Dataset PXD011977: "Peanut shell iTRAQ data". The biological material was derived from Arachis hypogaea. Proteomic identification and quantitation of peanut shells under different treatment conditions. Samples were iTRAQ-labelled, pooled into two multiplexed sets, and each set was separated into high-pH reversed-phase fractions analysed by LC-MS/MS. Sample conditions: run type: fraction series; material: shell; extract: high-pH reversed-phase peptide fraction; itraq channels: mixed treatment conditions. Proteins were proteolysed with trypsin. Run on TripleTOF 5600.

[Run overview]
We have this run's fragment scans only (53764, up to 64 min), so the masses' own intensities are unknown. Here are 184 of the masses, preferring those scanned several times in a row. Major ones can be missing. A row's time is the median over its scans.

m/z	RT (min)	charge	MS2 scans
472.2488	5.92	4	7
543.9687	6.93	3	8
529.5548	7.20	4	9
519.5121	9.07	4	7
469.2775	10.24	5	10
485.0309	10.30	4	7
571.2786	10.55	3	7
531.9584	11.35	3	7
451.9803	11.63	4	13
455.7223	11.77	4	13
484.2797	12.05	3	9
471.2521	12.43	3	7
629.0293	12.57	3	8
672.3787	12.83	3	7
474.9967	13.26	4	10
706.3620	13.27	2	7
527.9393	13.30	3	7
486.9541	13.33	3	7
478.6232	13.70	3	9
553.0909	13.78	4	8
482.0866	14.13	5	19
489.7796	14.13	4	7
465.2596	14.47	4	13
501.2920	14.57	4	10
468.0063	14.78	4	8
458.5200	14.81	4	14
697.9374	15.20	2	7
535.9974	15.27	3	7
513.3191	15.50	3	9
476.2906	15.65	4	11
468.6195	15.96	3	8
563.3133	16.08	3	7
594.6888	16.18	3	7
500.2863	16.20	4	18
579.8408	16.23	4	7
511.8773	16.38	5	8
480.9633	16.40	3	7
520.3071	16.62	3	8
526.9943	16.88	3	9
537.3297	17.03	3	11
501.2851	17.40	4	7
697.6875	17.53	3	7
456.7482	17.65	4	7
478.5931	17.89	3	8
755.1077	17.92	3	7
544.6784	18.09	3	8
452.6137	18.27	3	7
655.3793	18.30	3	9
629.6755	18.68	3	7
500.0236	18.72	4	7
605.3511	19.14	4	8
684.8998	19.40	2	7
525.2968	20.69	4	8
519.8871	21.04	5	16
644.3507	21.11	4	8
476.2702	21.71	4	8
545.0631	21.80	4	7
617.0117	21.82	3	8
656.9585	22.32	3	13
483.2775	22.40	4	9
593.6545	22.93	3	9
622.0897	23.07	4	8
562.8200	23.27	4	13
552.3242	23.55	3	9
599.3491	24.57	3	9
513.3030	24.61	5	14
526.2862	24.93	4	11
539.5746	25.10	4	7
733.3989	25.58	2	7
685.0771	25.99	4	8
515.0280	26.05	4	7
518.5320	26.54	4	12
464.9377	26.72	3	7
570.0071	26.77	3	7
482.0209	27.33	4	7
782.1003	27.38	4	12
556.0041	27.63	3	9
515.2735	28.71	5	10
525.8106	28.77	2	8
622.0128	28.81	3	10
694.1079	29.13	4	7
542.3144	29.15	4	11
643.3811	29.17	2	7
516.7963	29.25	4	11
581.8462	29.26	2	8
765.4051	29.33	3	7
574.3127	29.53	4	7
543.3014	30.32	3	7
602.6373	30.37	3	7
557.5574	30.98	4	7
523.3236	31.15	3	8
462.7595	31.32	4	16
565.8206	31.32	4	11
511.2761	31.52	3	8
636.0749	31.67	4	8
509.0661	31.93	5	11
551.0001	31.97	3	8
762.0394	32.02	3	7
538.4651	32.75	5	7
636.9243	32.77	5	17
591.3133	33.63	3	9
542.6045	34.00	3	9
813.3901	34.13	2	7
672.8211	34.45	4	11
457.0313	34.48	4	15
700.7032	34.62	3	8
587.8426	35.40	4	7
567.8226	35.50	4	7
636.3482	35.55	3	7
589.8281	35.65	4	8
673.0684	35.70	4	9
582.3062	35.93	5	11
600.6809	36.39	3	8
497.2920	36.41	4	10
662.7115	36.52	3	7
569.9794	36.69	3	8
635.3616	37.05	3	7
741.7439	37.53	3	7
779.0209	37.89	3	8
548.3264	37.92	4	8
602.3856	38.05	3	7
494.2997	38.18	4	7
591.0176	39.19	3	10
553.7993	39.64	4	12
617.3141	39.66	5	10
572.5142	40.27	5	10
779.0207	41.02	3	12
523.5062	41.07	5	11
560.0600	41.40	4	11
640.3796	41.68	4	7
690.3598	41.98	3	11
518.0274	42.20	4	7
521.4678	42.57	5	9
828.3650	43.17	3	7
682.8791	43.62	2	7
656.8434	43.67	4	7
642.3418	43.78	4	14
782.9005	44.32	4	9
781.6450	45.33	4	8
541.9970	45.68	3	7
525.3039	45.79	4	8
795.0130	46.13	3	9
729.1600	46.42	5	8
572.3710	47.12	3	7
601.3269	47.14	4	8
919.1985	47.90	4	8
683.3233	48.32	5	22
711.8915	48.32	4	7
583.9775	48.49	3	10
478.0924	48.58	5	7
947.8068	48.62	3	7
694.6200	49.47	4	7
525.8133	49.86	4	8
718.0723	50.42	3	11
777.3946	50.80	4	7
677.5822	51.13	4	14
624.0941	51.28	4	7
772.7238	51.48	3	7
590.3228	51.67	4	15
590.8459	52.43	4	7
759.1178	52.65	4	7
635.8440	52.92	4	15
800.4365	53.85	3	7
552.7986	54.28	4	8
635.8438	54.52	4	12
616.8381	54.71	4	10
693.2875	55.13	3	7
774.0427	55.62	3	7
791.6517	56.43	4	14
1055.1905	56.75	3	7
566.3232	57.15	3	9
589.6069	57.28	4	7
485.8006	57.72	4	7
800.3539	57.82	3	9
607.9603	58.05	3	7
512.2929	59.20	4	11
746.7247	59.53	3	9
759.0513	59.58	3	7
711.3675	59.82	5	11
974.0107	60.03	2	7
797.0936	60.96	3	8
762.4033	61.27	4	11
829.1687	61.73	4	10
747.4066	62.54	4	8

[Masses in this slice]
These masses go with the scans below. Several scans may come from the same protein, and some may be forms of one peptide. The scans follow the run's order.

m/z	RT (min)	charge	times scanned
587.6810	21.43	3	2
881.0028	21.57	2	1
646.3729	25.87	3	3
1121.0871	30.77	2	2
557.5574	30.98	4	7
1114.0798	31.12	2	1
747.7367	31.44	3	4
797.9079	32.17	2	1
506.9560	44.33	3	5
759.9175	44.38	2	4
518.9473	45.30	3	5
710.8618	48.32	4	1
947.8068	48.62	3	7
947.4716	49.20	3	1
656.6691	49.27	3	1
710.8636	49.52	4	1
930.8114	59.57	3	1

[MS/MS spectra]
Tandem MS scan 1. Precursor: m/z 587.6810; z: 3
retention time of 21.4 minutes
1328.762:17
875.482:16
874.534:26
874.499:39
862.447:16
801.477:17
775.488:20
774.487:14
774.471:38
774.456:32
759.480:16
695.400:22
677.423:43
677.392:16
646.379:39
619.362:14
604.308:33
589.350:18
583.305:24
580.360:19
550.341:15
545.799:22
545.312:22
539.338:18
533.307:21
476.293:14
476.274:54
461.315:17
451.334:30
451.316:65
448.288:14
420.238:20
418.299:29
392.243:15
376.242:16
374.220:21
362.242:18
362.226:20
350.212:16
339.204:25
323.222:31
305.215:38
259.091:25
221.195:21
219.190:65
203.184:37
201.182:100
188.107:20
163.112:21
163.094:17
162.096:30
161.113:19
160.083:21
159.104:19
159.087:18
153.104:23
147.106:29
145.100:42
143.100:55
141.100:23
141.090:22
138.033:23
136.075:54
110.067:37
Putative peptide: (itraq8)-GNLGIDLPPEK(itraq8)
Confidence: 99%
Protein: Pyruvate kinase (Ahy_A02g005572, A0A445E7K7)
Identified fragments:
| m/z | ion |
|---|---|
| 339.204 | y3²⁺ |
| 448.288 | a2 |
| 451.316 | y1 |
| 476.274 | b2 |
| 580.360 | y2 |
| 589.350 | b3 |
| 646.379 | b4 |
| 677.423 | y3 |
| 759.480 | b5 |
| 774.471 | y4 |
| 874.499 | b6 |

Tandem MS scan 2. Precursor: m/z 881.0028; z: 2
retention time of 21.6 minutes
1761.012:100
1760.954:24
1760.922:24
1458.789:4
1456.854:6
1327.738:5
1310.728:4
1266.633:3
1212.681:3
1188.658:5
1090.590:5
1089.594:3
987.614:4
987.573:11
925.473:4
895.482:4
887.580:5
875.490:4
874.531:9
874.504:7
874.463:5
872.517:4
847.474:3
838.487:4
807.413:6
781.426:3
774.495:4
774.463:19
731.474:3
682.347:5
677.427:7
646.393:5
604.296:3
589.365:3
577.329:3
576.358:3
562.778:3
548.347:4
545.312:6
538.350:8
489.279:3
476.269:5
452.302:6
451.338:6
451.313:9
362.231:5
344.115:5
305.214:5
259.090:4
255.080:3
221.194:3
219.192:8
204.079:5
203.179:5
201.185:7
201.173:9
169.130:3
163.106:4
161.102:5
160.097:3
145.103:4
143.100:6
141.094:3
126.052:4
The same neutral mass as scan 1, at another charge and at about the same time. Recurring here: scan 1's b2, b3, b4, b6, y1, y3 and y4.
Putative peptide: (itraq8)-GNLGIDLPPEK(itraq8)
Confidence: 99%
Protein: Pyruvate kinase (Ahy_A02g005572, A0A445E7K7)
Identified fragments:
| m/z | ion |
|---|---|
| 305.214 | cleaved tag |
| 362.231 | b1 |
| 451.313 | y1 |
| 476.269 | b2 |
| 589.365 | b3 |
| 646.393 | b4 |
| 677.427 | y3 |
| 774.463 | y4 |
| 872.517 | p-NH3²⁺ |
| 874.504 | b6 |
| 987.573 | b7 |
| 1310.728 | b10 |

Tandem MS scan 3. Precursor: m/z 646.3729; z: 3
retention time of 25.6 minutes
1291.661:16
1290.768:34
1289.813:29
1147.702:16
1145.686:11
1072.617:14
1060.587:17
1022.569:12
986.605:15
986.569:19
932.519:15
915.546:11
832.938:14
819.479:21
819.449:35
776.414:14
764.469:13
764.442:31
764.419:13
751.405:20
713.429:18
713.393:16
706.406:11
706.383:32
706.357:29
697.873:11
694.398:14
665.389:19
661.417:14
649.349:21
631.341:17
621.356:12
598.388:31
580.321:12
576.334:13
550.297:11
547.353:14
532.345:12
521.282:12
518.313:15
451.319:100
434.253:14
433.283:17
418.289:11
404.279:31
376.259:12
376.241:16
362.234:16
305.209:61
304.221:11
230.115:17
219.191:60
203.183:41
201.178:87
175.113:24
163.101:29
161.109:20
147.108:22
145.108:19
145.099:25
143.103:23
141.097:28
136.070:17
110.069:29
Putative peptide: no reliable match

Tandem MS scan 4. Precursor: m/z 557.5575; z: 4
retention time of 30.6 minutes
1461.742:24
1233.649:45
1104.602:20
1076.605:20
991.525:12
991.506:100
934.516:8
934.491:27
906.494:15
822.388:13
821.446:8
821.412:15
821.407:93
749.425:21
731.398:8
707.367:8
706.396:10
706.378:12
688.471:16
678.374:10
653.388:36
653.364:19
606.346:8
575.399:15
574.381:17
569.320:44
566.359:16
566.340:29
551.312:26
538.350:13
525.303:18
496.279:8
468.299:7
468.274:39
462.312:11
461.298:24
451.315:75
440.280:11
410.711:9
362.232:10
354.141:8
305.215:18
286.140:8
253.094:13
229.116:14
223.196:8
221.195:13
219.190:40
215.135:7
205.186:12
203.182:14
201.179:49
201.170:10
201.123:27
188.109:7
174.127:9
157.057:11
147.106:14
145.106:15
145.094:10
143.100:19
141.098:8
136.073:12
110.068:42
Putative peptide: (itraq8)-YTHDLGLELDLSDK(itraq8)
Confidence: 99%
Protein: a variant or close relative of Glutaredoxin-dependent peroxiredoxin (Ahy_B05g074802, Q06H32)
Identified fragments:
| m/z | ion |
|---|---|
| 110.068 | H immonium |
| 136.073 | Y immonium |
| 201.123 | internal LS |
| 229.116 | internal DL |
| 286.140 | internal DLG |
| 354.141 | internal THD |
| 440.280 | a1 |
| 451.315 | y1 |
| 468.274 | b1 |
| 551.312 | b2-H2O |
| 566.340 | y2 |
| 569.320 | b2 |
| 653.364 | y3 |
| 678.374 | a3 |
| 706.378 | b3 |
| 749.425 | y4-NH3 |
| 821.407 | b4 |
| 906.494 | a5 |
| 934.491 | b5 |
| 991.506 | b6 |
| 1076.605 | a7 |
| 1104.602 | b7 |
| 1233.649 | b8 |
| 1461.742 | b10 |

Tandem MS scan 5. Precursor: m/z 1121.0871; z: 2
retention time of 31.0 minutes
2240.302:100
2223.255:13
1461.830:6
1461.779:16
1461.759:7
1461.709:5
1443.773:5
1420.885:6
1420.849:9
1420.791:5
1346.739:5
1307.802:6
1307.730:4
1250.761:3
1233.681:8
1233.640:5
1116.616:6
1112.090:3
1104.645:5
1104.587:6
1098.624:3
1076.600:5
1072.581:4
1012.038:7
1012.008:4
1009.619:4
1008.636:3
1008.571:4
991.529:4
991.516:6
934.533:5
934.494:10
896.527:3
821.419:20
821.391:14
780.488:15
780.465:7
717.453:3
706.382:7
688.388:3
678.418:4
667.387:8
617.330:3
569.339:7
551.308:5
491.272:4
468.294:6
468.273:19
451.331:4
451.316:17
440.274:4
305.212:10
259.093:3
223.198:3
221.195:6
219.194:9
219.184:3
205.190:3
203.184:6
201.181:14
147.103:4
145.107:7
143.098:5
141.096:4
Putative peptide: (itraq8)-YTHDLGLELDLSEK(itraq8)
Confidence: 99%
Protein: Glutaredoxin-dependent peroxiredoxin (Ahy_B05g074802, Q06H32)
Identified fragments:
| m/z | ion |
|---|---|
| 305.212 | cleaved tag |
| 440.274 | a1 |
| 451.316 | y1 |
| 468.273 | b1 |
| 551.308 | b2-H2O |
| 617.330 | b8²⁺ |
| 667.387 | y3 |
| 706.382 | b3 |
| 780.488 | y4 |
| 821.419 | b4 |
| 934.494 | b5 |
| 991.516 | b6 |
| 1008.571 | y6 |
| 1076.600 | a7 |
| 1104.587 | b7 |
| 1112.090 | p-H2O²⁺ |
| 1233.640 | b8 |
| 1233.681 | y8-NH3 |
| 1307.730 | y9 |
| 1346.739 | b9 |
| 1461.759 | b10 |

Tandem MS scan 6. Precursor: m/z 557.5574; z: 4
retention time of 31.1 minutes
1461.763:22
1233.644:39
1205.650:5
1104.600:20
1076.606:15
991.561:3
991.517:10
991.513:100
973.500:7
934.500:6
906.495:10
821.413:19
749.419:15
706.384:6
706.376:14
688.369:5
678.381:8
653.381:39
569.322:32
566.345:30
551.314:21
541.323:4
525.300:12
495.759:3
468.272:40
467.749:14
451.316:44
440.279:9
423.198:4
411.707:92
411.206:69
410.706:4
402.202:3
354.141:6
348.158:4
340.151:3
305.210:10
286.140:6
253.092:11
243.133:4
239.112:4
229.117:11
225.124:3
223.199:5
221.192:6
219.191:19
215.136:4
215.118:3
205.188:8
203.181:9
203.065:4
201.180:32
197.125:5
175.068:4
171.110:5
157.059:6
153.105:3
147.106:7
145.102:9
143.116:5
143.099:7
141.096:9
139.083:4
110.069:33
Same precursor as scan 4 and at about the same time. Shared peaks include scan 4's b4, b5, b6, b7, b8, b10, y1 and y2.
Putative peptide: (itraq8)-YTHDLGLELDLSDK(itraq8)
Confidence: 99%
Protein: a variant or close relative of Glutaredoxin-dependent peroxiredoxin (Ahy_B05g074802, Q06H32)
Identified fragments:
| m/z | ion |
|---|---|
| 110.069 | H immonium |
| 203.065 | internal SD |
| 225.124 | internal LE-H2O |
| 229.117 | internal DL |
| 239.112 | internal TH |
| 243.133 | internal LE |
| 253.092 | internal HD |
| 286.140 | internal DLG |
| 305.210 | cleaved tag |
| 354.141 | internal THD |
| 402.202 | b4-H2O²⁺ |
| 411.206 | b4²⁺ |
| 423.198 | internal HDLG |
| 440.279 | a1 |
| 451.316 | y1 |
| 467.749 | b5²⁺ |
| 468.272 | b1 |
| 541.323 | a2 |
| 551.314 | b2-H2O |
| 566.345 | y2 |
| 569.322 | b2 |
| 653.381 | y3 |
| 678.381 | a3 |
| 688.369 | b3-H2O |
| 706.384 | b3 |
| 821.413 | b4 |
| 906.495 | a5 |
| 934.500 | b5 |
| 973.500 | b6-H2O |
| 991.513 | b6 |
| 1076.606 | a7 |
| 1104.600 | b7 |
| 1205.650 | a8 |
| 1233.644 | b8 |
| 1461.763 | b10 |

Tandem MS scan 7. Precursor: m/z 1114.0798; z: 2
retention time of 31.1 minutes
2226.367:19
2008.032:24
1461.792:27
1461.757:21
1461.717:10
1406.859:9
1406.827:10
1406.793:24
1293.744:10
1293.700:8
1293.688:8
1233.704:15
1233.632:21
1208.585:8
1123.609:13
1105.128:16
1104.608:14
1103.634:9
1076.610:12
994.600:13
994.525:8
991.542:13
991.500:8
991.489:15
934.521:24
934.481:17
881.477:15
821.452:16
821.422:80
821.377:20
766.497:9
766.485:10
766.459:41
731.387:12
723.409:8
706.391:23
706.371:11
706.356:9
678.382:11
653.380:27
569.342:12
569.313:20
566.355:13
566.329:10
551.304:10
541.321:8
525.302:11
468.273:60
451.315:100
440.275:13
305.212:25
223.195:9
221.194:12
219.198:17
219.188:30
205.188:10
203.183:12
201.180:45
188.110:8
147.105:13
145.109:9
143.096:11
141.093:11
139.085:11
The same neutral mass as scan 6, at another charge and at about the same time. Shared peaks include that scan's b5, b6, b7, b8, b10, y1, y2 and y3.
Putative peptide: (itraq8)-YTHDLGLELDLSDK(itraq8)
Confidence: 99%
Protein: a variant or close relative of Glutaredoxin-dependent peroxiredoxin (Ahy_B05g074802, Q06H32)
Identified fragments:
| m/z | ion |
|---|---|
| 305.212 | cleaved tag |
| 440.275 | a1 |
| 451.315 | y1 |
| 468.273 | b1 |
| 541.321 | a2 |
| 551.304 | b2-H2O |
| 566.355 | y2 |
| 569.313 | b2 |
| 653.380 | y3 |
| 678.382 | a3 |
| 706.391 | b3 |
| 731.387 | b10²⁺ |
| 766.459 | y4 |
| 821.422 | b4 |
| 881.477 | y5 |
| 934.481 | b5 |
| 991.500 | b6 |
| 1104.608 | b7 |
| 1123.609 | y7 |
| 1233.632 | b8 |
| 1293.700 | y9 |
| 1406.793 | y10 |
| 1461.757 | b10 |

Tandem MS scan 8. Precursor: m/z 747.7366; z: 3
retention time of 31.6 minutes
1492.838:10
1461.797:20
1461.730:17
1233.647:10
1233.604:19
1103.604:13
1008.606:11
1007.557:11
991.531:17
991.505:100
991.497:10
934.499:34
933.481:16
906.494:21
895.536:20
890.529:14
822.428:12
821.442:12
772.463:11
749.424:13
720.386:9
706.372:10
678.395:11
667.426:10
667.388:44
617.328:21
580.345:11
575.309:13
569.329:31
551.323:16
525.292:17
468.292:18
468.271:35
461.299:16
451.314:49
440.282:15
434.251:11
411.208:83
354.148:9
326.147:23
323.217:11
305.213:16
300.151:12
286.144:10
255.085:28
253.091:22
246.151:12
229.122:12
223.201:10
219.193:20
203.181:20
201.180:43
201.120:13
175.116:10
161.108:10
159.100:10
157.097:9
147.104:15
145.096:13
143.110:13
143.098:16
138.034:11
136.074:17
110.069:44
The same neutral mass as scan 5, at another charge. The peaks in common include scan 5's b3, b5, b6, b8, b8²⁺, b10, y1 and y3.
Putative peptide: (itraq8)-YTHDLGLELDLSEK(itraq8)
Confidence: 99%
Protein: Glutaredoxin-dependent peroxiredoxin (Ahy_B05g074802, Q06H32)
Identified fragments:
| m/z | ion |
|---|---|
| 110.069 | H immonium |
| 136.074 | Y immonium |
| 253.091 | internal HD |
| 305.213 | cleaved tag |
| 411.208 | b4²⁺ |
| 440.282 | a1 |
| 451.314 | y1 |
| 468.271 | b1 |
| 551.323 | b2-H2O |
| 569.329 | b2 |
| 617.328 | b8²⁺ |
| 667.388 | y3 |
| 678.395 | a3 |
| 706.372 | b3 |
| 822.428 | b12-H2O²⁺ |
| 906.494 | a5 |
| 934.499 | b5 |
| 991.505 | b6 |
| 1008.606 | y6 |
| 1233.647 | b8 |
| 1461.730 | b10 |

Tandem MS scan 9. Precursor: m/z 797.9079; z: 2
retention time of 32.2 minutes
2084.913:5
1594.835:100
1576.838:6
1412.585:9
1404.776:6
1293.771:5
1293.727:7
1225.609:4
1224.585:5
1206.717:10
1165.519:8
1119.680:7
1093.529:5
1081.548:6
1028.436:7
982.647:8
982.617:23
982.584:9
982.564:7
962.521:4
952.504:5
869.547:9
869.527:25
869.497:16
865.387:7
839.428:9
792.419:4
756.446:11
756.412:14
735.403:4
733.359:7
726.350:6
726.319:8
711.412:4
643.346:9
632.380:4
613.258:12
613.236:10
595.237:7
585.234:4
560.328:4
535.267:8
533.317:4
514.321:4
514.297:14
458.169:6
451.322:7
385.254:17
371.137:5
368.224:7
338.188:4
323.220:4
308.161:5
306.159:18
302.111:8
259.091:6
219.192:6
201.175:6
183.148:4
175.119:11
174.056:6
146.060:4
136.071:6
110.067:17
Putative peptide: (ac)-MQSSHLLLEEPIR
Confidence: 99%
Protein: a variant or close relative of Pyruvate kinase (Ahy_A02g005572, A0A445E7K7)
Identified fragments:
| m/z | ion |
|---|---|
| 174.056 | b1 |
| 175.119 | y1 |
| 302.111 | b2 |
| 368.224 | y3-NH3 |
| 371.137 | b3-H2O |
| 385.254 | y3 |
| 458.169 | b4-H2O |
| 514.297 | y4 |
| 560.328 | y9²⁺ |
| 595.237 | b5-H2O |
| 613.236 | b5 |
| 643.346 | y5 |
| 726.319 | b6 |
| 756.412 | y6 |
| 869.497 | y7 |
| 952.504 | b8 |
| 982.584 | y8 |
| 1081.548 | b9 |
| 1293.727 | y11 |
| 1404.776 | y12-NH3 |

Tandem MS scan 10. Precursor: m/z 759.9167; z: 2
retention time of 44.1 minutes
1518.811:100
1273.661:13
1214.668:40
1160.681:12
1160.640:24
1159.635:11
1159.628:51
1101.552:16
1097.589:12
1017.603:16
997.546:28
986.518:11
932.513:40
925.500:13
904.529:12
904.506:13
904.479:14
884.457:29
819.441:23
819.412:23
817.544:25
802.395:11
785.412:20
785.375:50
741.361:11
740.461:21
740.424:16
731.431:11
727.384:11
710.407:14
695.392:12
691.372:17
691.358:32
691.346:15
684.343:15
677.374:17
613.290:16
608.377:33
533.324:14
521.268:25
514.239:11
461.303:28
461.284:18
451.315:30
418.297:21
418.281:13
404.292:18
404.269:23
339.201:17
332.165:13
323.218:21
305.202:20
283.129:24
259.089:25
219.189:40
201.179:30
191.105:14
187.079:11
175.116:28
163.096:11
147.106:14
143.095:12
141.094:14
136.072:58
Putative peptide: (itraq8)-IDFLSLSYTR
Confidence: 90%
Protein: Pyruvate kinase (Ahy_A02g005572, A0A445E7K7)
Identified fragments:
| m/z | ion |
|---|---|
| 175.116 | y1 |
| 418.297 | b1 |
| 533.324 | b2 |
| 986.518 | y8 |
| 1101.552 | y9 |

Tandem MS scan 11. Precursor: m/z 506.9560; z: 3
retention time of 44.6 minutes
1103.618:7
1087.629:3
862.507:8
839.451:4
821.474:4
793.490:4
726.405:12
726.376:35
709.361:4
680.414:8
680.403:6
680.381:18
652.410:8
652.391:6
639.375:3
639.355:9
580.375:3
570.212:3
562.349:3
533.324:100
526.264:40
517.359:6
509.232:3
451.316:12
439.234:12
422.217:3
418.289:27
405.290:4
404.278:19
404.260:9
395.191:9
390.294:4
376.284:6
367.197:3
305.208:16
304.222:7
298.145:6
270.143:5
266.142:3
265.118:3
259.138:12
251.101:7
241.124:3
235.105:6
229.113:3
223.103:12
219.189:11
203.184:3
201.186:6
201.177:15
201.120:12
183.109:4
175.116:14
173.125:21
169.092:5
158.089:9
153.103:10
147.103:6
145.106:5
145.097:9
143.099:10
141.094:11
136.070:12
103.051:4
Same neutral mass as scan 10, in a different charge state and at about the same time. Recurring here: scan 10's b1, b2 and y1.
Putative peptide: (itraq8)-IDFLSLSYTR
Confidence: 99%
Protein: Pyruvate kinase (Ahy_A02g005572, A0A445E7K7)
Identified fragments:
| m/z | ion |
|---|---|
| 175.116 | y1 |
| 251.101 | internal SY |
| 259.138 | y2-NH3 |
| 265.118 | internal YT |
| 418.289 | b1 |
| 439.234 | y3 |
| 509.232 | y4-NH3 |
| 526.264 | y4 |
| 533.324 | b2 |
| 639.355 | y5 |
| 652.391 | a3 |
| 680.403 | b3 |
| 709.361 | y6-NH3 |
| 726.376 | y6 |
| 793.490 | b4 |
| 839.451 | y7 |
| 862.507 | b5-H2O |

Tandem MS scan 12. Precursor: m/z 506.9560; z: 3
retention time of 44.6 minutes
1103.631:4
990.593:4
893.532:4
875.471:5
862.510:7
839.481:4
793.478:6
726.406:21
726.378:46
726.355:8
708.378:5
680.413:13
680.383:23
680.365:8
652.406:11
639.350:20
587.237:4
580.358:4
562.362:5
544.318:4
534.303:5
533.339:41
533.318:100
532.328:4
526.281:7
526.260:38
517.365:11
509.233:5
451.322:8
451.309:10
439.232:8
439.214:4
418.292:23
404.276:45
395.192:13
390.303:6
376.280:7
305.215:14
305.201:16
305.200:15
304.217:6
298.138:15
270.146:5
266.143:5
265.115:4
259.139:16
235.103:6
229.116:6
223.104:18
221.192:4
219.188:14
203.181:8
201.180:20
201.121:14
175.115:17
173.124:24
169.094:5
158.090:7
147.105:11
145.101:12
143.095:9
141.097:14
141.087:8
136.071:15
Same precursor as scan 11 and at about the same time. The peaks in common include scan 11's b1, b2, b4, y3, y4, y5 and y6.
Putative peptide: (itraq8)-IDFLSLSYTR
Confidence: 99%
Protein: Pyruvate kinase (Ahy_A02g005572, A0A445E7K7)
Identified fragments:
| m/z | ion |
|---|---|
| 158.090 | y1-NH3 |
| 259.139 | y2-NH3 |
| 390.303 | a1 |
| 418.292 | b1 |
| 439.232 | y3 |
| 509.233 | y4-NH3 |
| 526.260 | y4 |
| 533.318 | b2 |
| 639.350 | y5 |
| 652.406 | a3 |
| 680.383 | b3 |
| 708.378 | y6-H2O |
| 726.378 | y6 |
| 793.478 | b4 |
| 862.510 | b5-H2O |

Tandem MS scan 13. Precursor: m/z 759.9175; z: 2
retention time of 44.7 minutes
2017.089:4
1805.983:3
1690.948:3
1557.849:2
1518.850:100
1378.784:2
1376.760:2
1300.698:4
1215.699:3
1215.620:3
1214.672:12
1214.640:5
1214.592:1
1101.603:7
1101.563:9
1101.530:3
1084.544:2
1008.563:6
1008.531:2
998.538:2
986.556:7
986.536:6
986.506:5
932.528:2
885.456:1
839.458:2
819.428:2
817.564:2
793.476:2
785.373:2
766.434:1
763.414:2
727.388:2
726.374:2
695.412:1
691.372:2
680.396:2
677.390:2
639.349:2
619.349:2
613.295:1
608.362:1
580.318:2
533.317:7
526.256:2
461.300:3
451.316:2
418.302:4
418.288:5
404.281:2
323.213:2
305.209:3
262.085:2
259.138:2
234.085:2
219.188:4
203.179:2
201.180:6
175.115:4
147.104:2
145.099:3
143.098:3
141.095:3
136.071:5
The same precursor as scan 10. Recurring here: that scan's b1, b2, y8 and y9.
Putative peptide: (itraq8)-IDFLSLSYTR
Confidence: 90%
Protein: Pyruvate kinase (Ahy_A02g005572, A0A445E7K7)
Identified fragments:
| m/z | ion |
|---|---|
| 259.138 | y2-NH3 |
| 418.302 | b1 |
| 526.256 | y4 |
| 533.317 | b2 |
| 639.349 | y5 |
| 680.396 | b3 |
| 726.374 | y6 |
| 793.476 | b4 |
| 839.458 | y7 |
| 986.536 | y8 |
| 1084.544 | y9-NH3 |
| 1101.563 | y9 |
| 1518.850 | p |

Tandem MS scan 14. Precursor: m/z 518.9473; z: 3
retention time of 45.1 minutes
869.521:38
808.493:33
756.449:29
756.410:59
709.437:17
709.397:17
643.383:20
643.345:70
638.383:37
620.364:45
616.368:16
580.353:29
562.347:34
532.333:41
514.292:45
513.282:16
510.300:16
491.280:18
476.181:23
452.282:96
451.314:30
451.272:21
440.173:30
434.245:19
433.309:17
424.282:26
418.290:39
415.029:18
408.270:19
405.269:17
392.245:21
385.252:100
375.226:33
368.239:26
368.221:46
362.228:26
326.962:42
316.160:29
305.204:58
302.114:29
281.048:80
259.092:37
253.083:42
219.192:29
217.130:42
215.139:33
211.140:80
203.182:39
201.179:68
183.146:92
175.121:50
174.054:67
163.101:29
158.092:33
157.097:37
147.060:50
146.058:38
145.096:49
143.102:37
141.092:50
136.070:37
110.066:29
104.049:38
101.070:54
Putative peptide: (ac)-MQSSPLLLEEPIR
Confidence: 99%
Protein: a variant or close relative of Pyruvate kinase (Ahy_A02g005572, A0A445E7K7)
Identified fragments:
| m/z | ion |
|---|---|
| 101.070 | Q immonium |
| 158.092 | y1-NH3 |
| 175.121 | y1 |
| 302.114 | b2 |
| 385.252 | y3 |
| 476.181 | b4 |
| 514.292 | y4 |
| 643.345 | y5 |
| 869.521 | y7 |

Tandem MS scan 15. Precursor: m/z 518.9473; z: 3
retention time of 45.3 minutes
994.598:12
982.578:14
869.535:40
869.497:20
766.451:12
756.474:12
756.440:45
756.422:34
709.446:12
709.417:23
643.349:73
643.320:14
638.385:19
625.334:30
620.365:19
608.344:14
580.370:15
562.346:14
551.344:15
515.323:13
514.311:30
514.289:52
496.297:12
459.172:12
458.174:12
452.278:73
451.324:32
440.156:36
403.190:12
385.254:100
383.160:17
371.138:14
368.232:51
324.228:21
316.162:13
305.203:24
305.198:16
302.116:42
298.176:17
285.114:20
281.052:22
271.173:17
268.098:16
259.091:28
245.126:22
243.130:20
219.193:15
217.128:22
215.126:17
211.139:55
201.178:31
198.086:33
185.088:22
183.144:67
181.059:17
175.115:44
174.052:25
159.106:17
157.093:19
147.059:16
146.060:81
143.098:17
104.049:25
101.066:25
Same precursor as scan 14 and at about the same time. The peaks in common include scan 14's b2, y1, y3, y4 and y5.
Putative peptide: (ac)-MQSSPLLLEEPIR
Confidence: 99%
Protein: a variant or close relative of Pyruvate kinase (Ahy_A02g005572, A0A445E7K7)
Identified fragments:
| m/z | ion |
|---|---|
| 146.060 | a1 |
| 175.115 | y1 |
| 271.173 | y2-NH3 |
| 298.176 | internal SPL |
| 302.116 | b2 |
| 324.228 | internal PLL |
| 368.232 | y3-NH3 |
| 371.138 | b3-H2O |
| 385.254 | y3 |
| 458.174 | b4-H2O |
| 496.297 | y4-H2O |
| 514.289 | y4 |
| 625.334 | y5-H2O |
| 643.349 | y5 |
| 756.422 | y6 |
| 869.497 | y7 |
| 982.578 | y8 |

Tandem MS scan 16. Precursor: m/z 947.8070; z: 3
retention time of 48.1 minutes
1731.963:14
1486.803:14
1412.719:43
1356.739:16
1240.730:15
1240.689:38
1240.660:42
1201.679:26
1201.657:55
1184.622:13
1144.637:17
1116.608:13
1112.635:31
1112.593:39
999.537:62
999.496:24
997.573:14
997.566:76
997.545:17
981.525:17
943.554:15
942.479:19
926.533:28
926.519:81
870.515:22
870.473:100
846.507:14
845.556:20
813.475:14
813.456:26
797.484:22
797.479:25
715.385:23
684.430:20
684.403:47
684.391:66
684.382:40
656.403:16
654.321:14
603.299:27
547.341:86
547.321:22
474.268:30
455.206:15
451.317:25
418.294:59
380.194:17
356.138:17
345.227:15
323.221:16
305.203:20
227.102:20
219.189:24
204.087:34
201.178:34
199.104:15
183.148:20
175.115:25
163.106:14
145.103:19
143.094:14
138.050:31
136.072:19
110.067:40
Putative peptide: (itraq8)-LEHLEAFGIDGN(deam)GALEGPIEEVAR
Confidence: 40%
Protein: 5'-nucleotidase domain-containing protein (Ahy_A01g000554, A0A445EKR7), if the peptide is right
Identified fragments:
| m/z | ion |
|---|---|
| 345.227 | y3 |
| 380.194 | internal EHL |
| 418.294 | b1 |
| 474.268 | y4 |
| 547.341 | b2 |
| 603.299 | y5 |
| 656.403 | a3 |
| 684.403 | b3 |
| 715.385 | b10²⁺ |
| 797.484 | b4 |
| 813.456 | y7 |
| 870.473 | y8 |
| 926.519 | b5 |
| 997.566 | b6 |
| 999.496 | y9 |
| 1112.593 | y10 |
| 1144.637 | b7 |
| 1184.622 | b20²⁺ |
| 1201.657 | b8 |
| 1240.660 | y12 |
| 1412.719 | y14 |
| 1486.803 | b11 |

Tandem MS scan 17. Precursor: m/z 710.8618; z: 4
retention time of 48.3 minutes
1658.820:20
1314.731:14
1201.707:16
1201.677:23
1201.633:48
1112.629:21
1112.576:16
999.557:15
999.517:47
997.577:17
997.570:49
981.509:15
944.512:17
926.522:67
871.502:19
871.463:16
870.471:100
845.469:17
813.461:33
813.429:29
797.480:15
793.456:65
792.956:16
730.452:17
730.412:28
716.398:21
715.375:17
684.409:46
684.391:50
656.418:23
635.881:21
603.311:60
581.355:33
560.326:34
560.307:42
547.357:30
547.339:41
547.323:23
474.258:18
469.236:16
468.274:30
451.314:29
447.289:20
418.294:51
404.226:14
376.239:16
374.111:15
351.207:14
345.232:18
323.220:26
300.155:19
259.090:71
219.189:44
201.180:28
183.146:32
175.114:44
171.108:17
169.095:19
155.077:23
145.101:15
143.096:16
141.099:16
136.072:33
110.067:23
Putative peptide: (itraq8)-LEHLEAFGIDGNGALEGPIEEVAR
Confidence: 99%
Protein: 5'-nucleotidase domain-containing protein (Ahy_A01g000554, A0A445EKR7)
Identified fragments:
| m/z | ion |
|---|---|
| 300.155 | internal LEG |
| 418.294 | b1 |
| 474.258 | y4 |
| 547.339 | b2 |
| 603.311 | y5 |
| 684.391 | b3 |
| 715.375 | b10²⁺ |
| 716.398 | y6 |
| 797.480 | b4 |
| 813.461 | y7 |
| 870.471 | y8 |
| 926.522 | b5 |
| 981.509 | y9-H2O |
| 997.570 | b6 |
| 999.517 | y9 |
| 1112.576 | y10 |
| 1201.633 | b8 |
| 1314.731 | b9 |

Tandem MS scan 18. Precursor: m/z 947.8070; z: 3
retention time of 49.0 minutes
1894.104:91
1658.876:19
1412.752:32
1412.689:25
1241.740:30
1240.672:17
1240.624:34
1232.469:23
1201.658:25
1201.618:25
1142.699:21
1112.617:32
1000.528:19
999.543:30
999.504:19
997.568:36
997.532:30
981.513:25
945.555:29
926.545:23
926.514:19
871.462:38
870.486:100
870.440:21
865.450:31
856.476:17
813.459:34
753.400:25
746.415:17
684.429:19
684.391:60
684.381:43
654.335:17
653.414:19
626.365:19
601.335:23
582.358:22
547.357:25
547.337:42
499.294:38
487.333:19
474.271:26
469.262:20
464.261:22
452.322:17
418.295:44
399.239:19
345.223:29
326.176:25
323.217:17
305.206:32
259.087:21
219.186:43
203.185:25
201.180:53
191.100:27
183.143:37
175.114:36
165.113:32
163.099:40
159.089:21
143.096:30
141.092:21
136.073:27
Putative peptide: (itraq8)-LEHLEAFGIDGN(deam)GALEGPIEEVAR
Confidence: 40%
Protein: 5'-nucleotidase domain-containing protein (Ahy_A01g000554, A0A445EKR7), if the peptide is right
Identified fragments:
| m/z | ion |
|---|---|
| 345.223 | y3 |
| 399.239 | b4²⁺ |
| 418.295 | b1 |
| 474.271 | y4 |
| 499.294 | b6²⁺ |
| 547.337 | b2 |
| 601.335 | b8²⁺ |
| 684.391 | b3 |
| 813.459 | y7 |
| 865.450 | b14²⁺ |
| 926.514 | b5 |
| 981.513 | y9-H2O |
| 997.568 | b6 |
| 999.504 | y9 |
| 1201.658 | b8 |
| 1240.624 | b21-NH3²⁺ |
| 1240.672 | y12 |
| 1412.689 | y14 |

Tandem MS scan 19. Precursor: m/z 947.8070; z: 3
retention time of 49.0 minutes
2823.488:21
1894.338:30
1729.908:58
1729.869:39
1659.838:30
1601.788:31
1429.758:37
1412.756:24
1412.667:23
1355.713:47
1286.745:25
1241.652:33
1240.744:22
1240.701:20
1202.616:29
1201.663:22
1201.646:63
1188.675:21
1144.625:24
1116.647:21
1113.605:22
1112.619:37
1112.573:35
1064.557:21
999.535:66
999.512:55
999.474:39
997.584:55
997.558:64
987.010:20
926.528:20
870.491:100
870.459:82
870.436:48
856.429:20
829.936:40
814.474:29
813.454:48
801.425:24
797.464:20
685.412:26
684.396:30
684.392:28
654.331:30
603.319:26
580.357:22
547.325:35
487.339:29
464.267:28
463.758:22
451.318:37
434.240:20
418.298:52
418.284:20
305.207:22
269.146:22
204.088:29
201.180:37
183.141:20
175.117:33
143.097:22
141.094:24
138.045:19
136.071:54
Putative peptide: (itraq8)-LEHLEAFGIDGN(deam)GALEGPIEEVAR
Confidence: 45%
Close rivals: (itraq8)-LEHLEAFGIDGNGALEGPIEEVAR picked at isotope +1 [15%]
The extra dalton could be deamidation or an isotope peak.
Protein: 5'-nucleotidase domain-containing protein (Ahy_A01g000554, A0A445EKR7), if the peptide is right
Identified fragments, taking the likeliest candidate:
| m/z | ion |
|---|---|
| 175.117 | y1 |
| 418.298 | b1 |
| 463.758 | b5²⁺ |
| 603.319 | y5 |
| 684.396 | b3 |
| 801.425 | b12²⁺ |
| 813.454 | y7 |
| 829.936 | b13²⁺ |
| 856.429 | b14-H2O²⁺ |
| 870.459 | y8 |
| 926.528 | b5 |
| 997.558 | b6 |
| 999.512 | y9 |
| 1112.573 | y10 |
| 1144.625 | b7 |
| 1201.646 | b8 |
| 1429.758 | b10 |
| 1601.788 | b12 |
| 1729.869 | b14 |

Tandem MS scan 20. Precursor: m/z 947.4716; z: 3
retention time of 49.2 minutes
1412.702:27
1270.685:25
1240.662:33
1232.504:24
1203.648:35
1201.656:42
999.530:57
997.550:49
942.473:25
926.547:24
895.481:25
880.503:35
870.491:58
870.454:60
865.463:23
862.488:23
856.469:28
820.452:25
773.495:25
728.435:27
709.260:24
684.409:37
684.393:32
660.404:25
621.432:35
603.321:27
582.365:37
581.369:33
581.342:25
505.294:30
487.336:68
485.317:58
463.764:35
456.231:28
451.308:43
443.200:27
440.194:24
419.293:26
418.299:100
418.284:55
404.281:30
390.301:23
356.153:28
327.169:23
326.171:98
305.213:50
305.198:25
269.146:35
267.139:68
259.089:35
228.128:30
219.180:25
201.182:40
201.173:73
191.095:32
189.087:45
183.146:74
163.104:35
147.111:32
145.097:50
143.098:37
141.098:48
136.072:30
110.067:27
The same neutral mass as scan 17, at another charge. The peaks in common include scan 17's b1, b3, b6, b8, y5, y8 and y9.
Putative peptide: (itraq8)-LEHLEAFGIDGNGALEGPIEEVAR
Confidence: 90%
Protein: 5'-nucleotidase domain-containing protein (Ahy_A01g000554, A0A445EKR7)
Identified fragments:
| m/z | ion |
|---|---|
| 305.213 | cleaved tag |
| 390.301 | a1 |
| 418.299 | b1 |
| 463.764 | b5²⁺ |
| 603.321 | y5 |
| 684.393 | b3 |
| 870.454 | y8 |
| 997.550 | b6 |
| 999.530 | y9 |
| 1201.656 | b8 |
| 1240.662 | y12 |

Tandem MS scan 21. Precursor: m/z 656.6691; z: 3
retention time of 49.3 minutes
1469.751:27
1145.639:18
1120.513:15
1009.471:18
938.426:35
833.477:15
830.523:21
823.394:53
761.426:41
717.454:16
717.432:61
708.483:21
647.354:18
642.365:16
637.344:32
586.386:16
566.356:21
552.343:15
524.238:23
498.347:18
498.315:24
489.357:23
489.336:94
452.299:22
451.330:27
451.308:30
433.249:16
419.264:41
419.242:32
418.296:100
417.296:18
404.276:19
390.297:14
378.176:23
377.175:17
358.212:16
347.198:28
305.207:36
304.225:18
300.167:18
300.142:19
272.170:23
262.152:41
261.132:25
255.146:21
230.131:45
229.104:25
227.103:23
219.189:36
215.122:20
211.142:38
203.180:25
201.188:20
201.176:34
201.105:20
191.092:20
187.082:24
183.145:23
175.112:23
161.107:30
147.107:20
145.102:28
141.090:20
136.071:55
Putative peptide: (itraq8)-IAPMLEADGELFN(deam)SR
Confidence: 99%
Protein: 5'-nucleotidase domain-containing protein (Ahy_A01g000554, A0A445EKR7)
Identified fragments:
| m/z | ion |
|---|---|
| 262.152 | y2 |
| 377.175 | y3 |
| 390.297 | a1 |
| 418.296 | b1 |
| 489.336 | b2 |
| 524.238 | y4 |
| 586.386 | b3 |
| 717.432 | b4 |
| 823.394 | y7 |
| 830.523 | b5 |
| 938.426 | y8 |
| 1009.471 | y9 |
| 1120.513 | y10-H2O |
| 1145.639 | b8 |

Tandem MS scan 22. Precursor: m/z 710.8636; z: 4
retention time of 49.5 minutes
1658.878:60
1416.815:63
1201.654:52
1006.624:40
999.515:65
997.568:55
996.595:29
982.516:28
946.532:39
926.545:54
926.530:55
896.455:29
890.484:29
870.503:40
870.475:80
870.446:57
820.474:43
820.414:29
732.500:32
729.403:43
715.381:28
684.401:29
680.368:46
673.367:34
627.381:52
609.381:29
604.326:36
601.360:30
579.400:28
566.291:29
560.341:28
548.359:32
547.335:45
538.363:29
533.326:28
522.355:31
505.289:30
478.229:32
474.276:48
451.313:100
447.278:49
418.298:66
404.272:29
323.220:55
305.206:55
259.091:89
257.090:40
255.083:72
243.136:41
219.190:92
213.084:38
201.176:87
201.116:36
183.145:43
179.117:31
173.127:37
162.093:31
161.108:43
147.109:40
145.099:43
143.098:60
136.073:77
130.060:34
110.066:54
Same precursor as scan 17. The peaks in common include that scan's b2, b3, b5, b6, b8, b10²⁺, y8 and y9.
Putative peptide: (itraq8)-LEHLEAFGIDGNGALEGPIEEVAR
Confidence: 90%
Protein: 5'-nucleotidase domain-containing protein (Ahy_A01g000554, A0A445EKR7)
Identified fragments:
| m/z | ion |
|---|---|
| 418.298 | b1 |
| 474.276 | y4 |
| 547.335 | b2 |
| 684.401 | b3 |
| 715.381 | b10²⁺ |
| 820.414 | y16²⁺ |
| 870.475 | y8 |
| 926.530 | b5 |
| 997.568 | b6 |
| 999.515 | y9 |
| 1201.654 | b8 |

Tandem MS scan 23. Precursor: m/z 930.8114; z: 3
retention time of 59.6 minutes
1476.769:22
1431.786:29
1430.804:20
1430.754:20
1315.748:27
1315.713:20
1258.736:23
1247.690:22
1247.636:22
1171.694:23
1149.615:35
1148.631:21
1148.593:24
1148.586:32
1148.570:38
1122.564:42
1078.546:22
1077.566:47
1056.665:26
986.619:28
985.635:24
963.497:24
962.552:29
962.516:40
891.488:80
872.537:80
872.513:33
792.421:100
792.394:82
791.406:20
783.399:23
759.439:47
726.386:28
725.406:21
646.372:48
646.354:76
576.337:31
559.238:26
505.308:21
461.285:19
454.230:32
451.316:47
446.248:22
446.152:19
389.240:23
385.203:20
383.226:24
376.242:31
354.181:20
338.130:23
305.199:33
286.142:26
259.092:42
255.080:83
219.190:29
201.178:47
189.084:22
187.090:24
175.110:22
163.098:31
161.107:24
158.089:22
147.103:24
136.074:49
Putative peptide: (itraq8)-AEATDVAN(deam)AVLDGSDAILLGAETLR
Confidence: 85%
Protein: Pyruvate kinase (Ahy_A02g005572, A0A445E7K7)
Identified fragments:
| m/z | ion |
|---|---|
| 286.142 | internal DVA |
| 576.337 | b3 |
| 646.354 | y6 |
| 759.439 | y7 |
| 792.394 | b5 |
| 872.513 | y8 |
| 891.488 | b6 |
| 962.516 | b7 |
| 1148.570 | b9 |
| 1247.636 | b10 |
| 1315.713 | y13 |
| 1430.754 | y14 |

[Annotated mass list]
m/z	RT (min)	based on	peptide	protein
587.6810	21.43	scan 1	(itraq8)-GNLGIDLPPEK(itraq8)	Pyruvate kinase (A0A445E7K7)
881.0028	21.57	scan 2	(itraq8)-GNLGIDLPPEK(itraq8)	Pyruvate kinase (A0A445E7K7)
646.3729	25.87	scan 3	unknown	-
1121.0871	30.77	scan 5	(itraq8)-YTHDLGLELDLSEK(itraq8)	Glutaredoxin-dependent peroxiredoxin (Q06H32)
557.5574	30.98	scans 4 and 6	(itraq8)-YTHDLGLELDLSDK(itraq8)	a variant or close relative of Glutaredoxin-dependent peroxiredoxin (Q06H32)
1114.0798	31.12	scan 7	(itraq8)-YTHDLGLELDLSDK(itraq8)	a variant or close relative of Glutaredoxin-dependent peroxiredoxin (Q06H32)
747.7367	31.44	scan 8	(itraq8)-YTHDLGLELDLSEK(itraq8)	Glutaredoxin-dependent peroxiredoxin (Q06H32)
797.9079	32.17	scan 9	(ac)-MQSSHLLLEEPIR	a variant or close relative of Pyruvate kinase (A0A445E7K7)
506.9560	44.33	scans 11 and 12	(itraq8)-IDFLSLSYTR	Pyruvate kinase (A0A445E7K7)
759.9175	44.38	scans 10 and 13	(itraq8)-IDFLSLSYTR	Pyruvate kinase (A0A445E7K7)
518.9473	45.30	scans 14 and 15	(ac)-MQSSPLLLEEPIR	a variant or close relative of Pyruvate kinase (A0A445E7K7)
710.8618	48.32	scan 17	(itraq8)-LEHLEAFGIDGNGALEGPIEEVAR	5'-nucleotidase domain-containing protein (A0A445EKR7)
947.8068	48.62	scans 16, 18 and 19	(itraq8)-LEHLEAFGIDGN(deam)GALEGPIEEVAR (only a guess)	5'-nucleotidase domain-containing protein (A0A445EKR7), if the peptide is right
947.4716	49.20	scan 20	(itraq8)-LEHLEAFGIDGNGALEGPIEEVAR	5'-nucleotidase domain-containing protein (A0A445EKR7)
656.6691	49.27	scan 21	(itraq8)-IAPMLEADGELFN(deam)SR	5'-nucleotidase domain-containing protein (A0A445EKR7)
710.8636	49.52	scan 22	(itraq8)-LEHLEAFGIDGNGALEGPIEEVAR	5'-nucleotidase domain-containing protein (A0A445EKR7)
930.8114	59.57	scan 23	(itraq8)-AEATDVAN(deam)AVLDGSDAILLGAETLR	Pyruvate kinase (A0A445E7K7)

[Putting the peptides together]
- Scans 1, 2, 9, 10, 11, 12, 13, 14, 15 and 23: 5 peptides of Pyruvate kinase (Ahy_A02g005572, A0A445E7K7) or of its close relatives.
- Scans 4, 5, 6, 7 and 8: 2 peptides of Glutaredoxin-dependent peroxiredoxin (Ahy_B05g074802, Q06H32) or of its close relatives.
- Scans 17, 20, 21 and 22: 2 peptides of 5'-nucleotidase domain-containing protein (Ahy_A01g000554, A0A445EKR7). These scans cover residues 98-121 and 550-564 of its 627 residues. Scans 16, 18 and 19 may belong here too.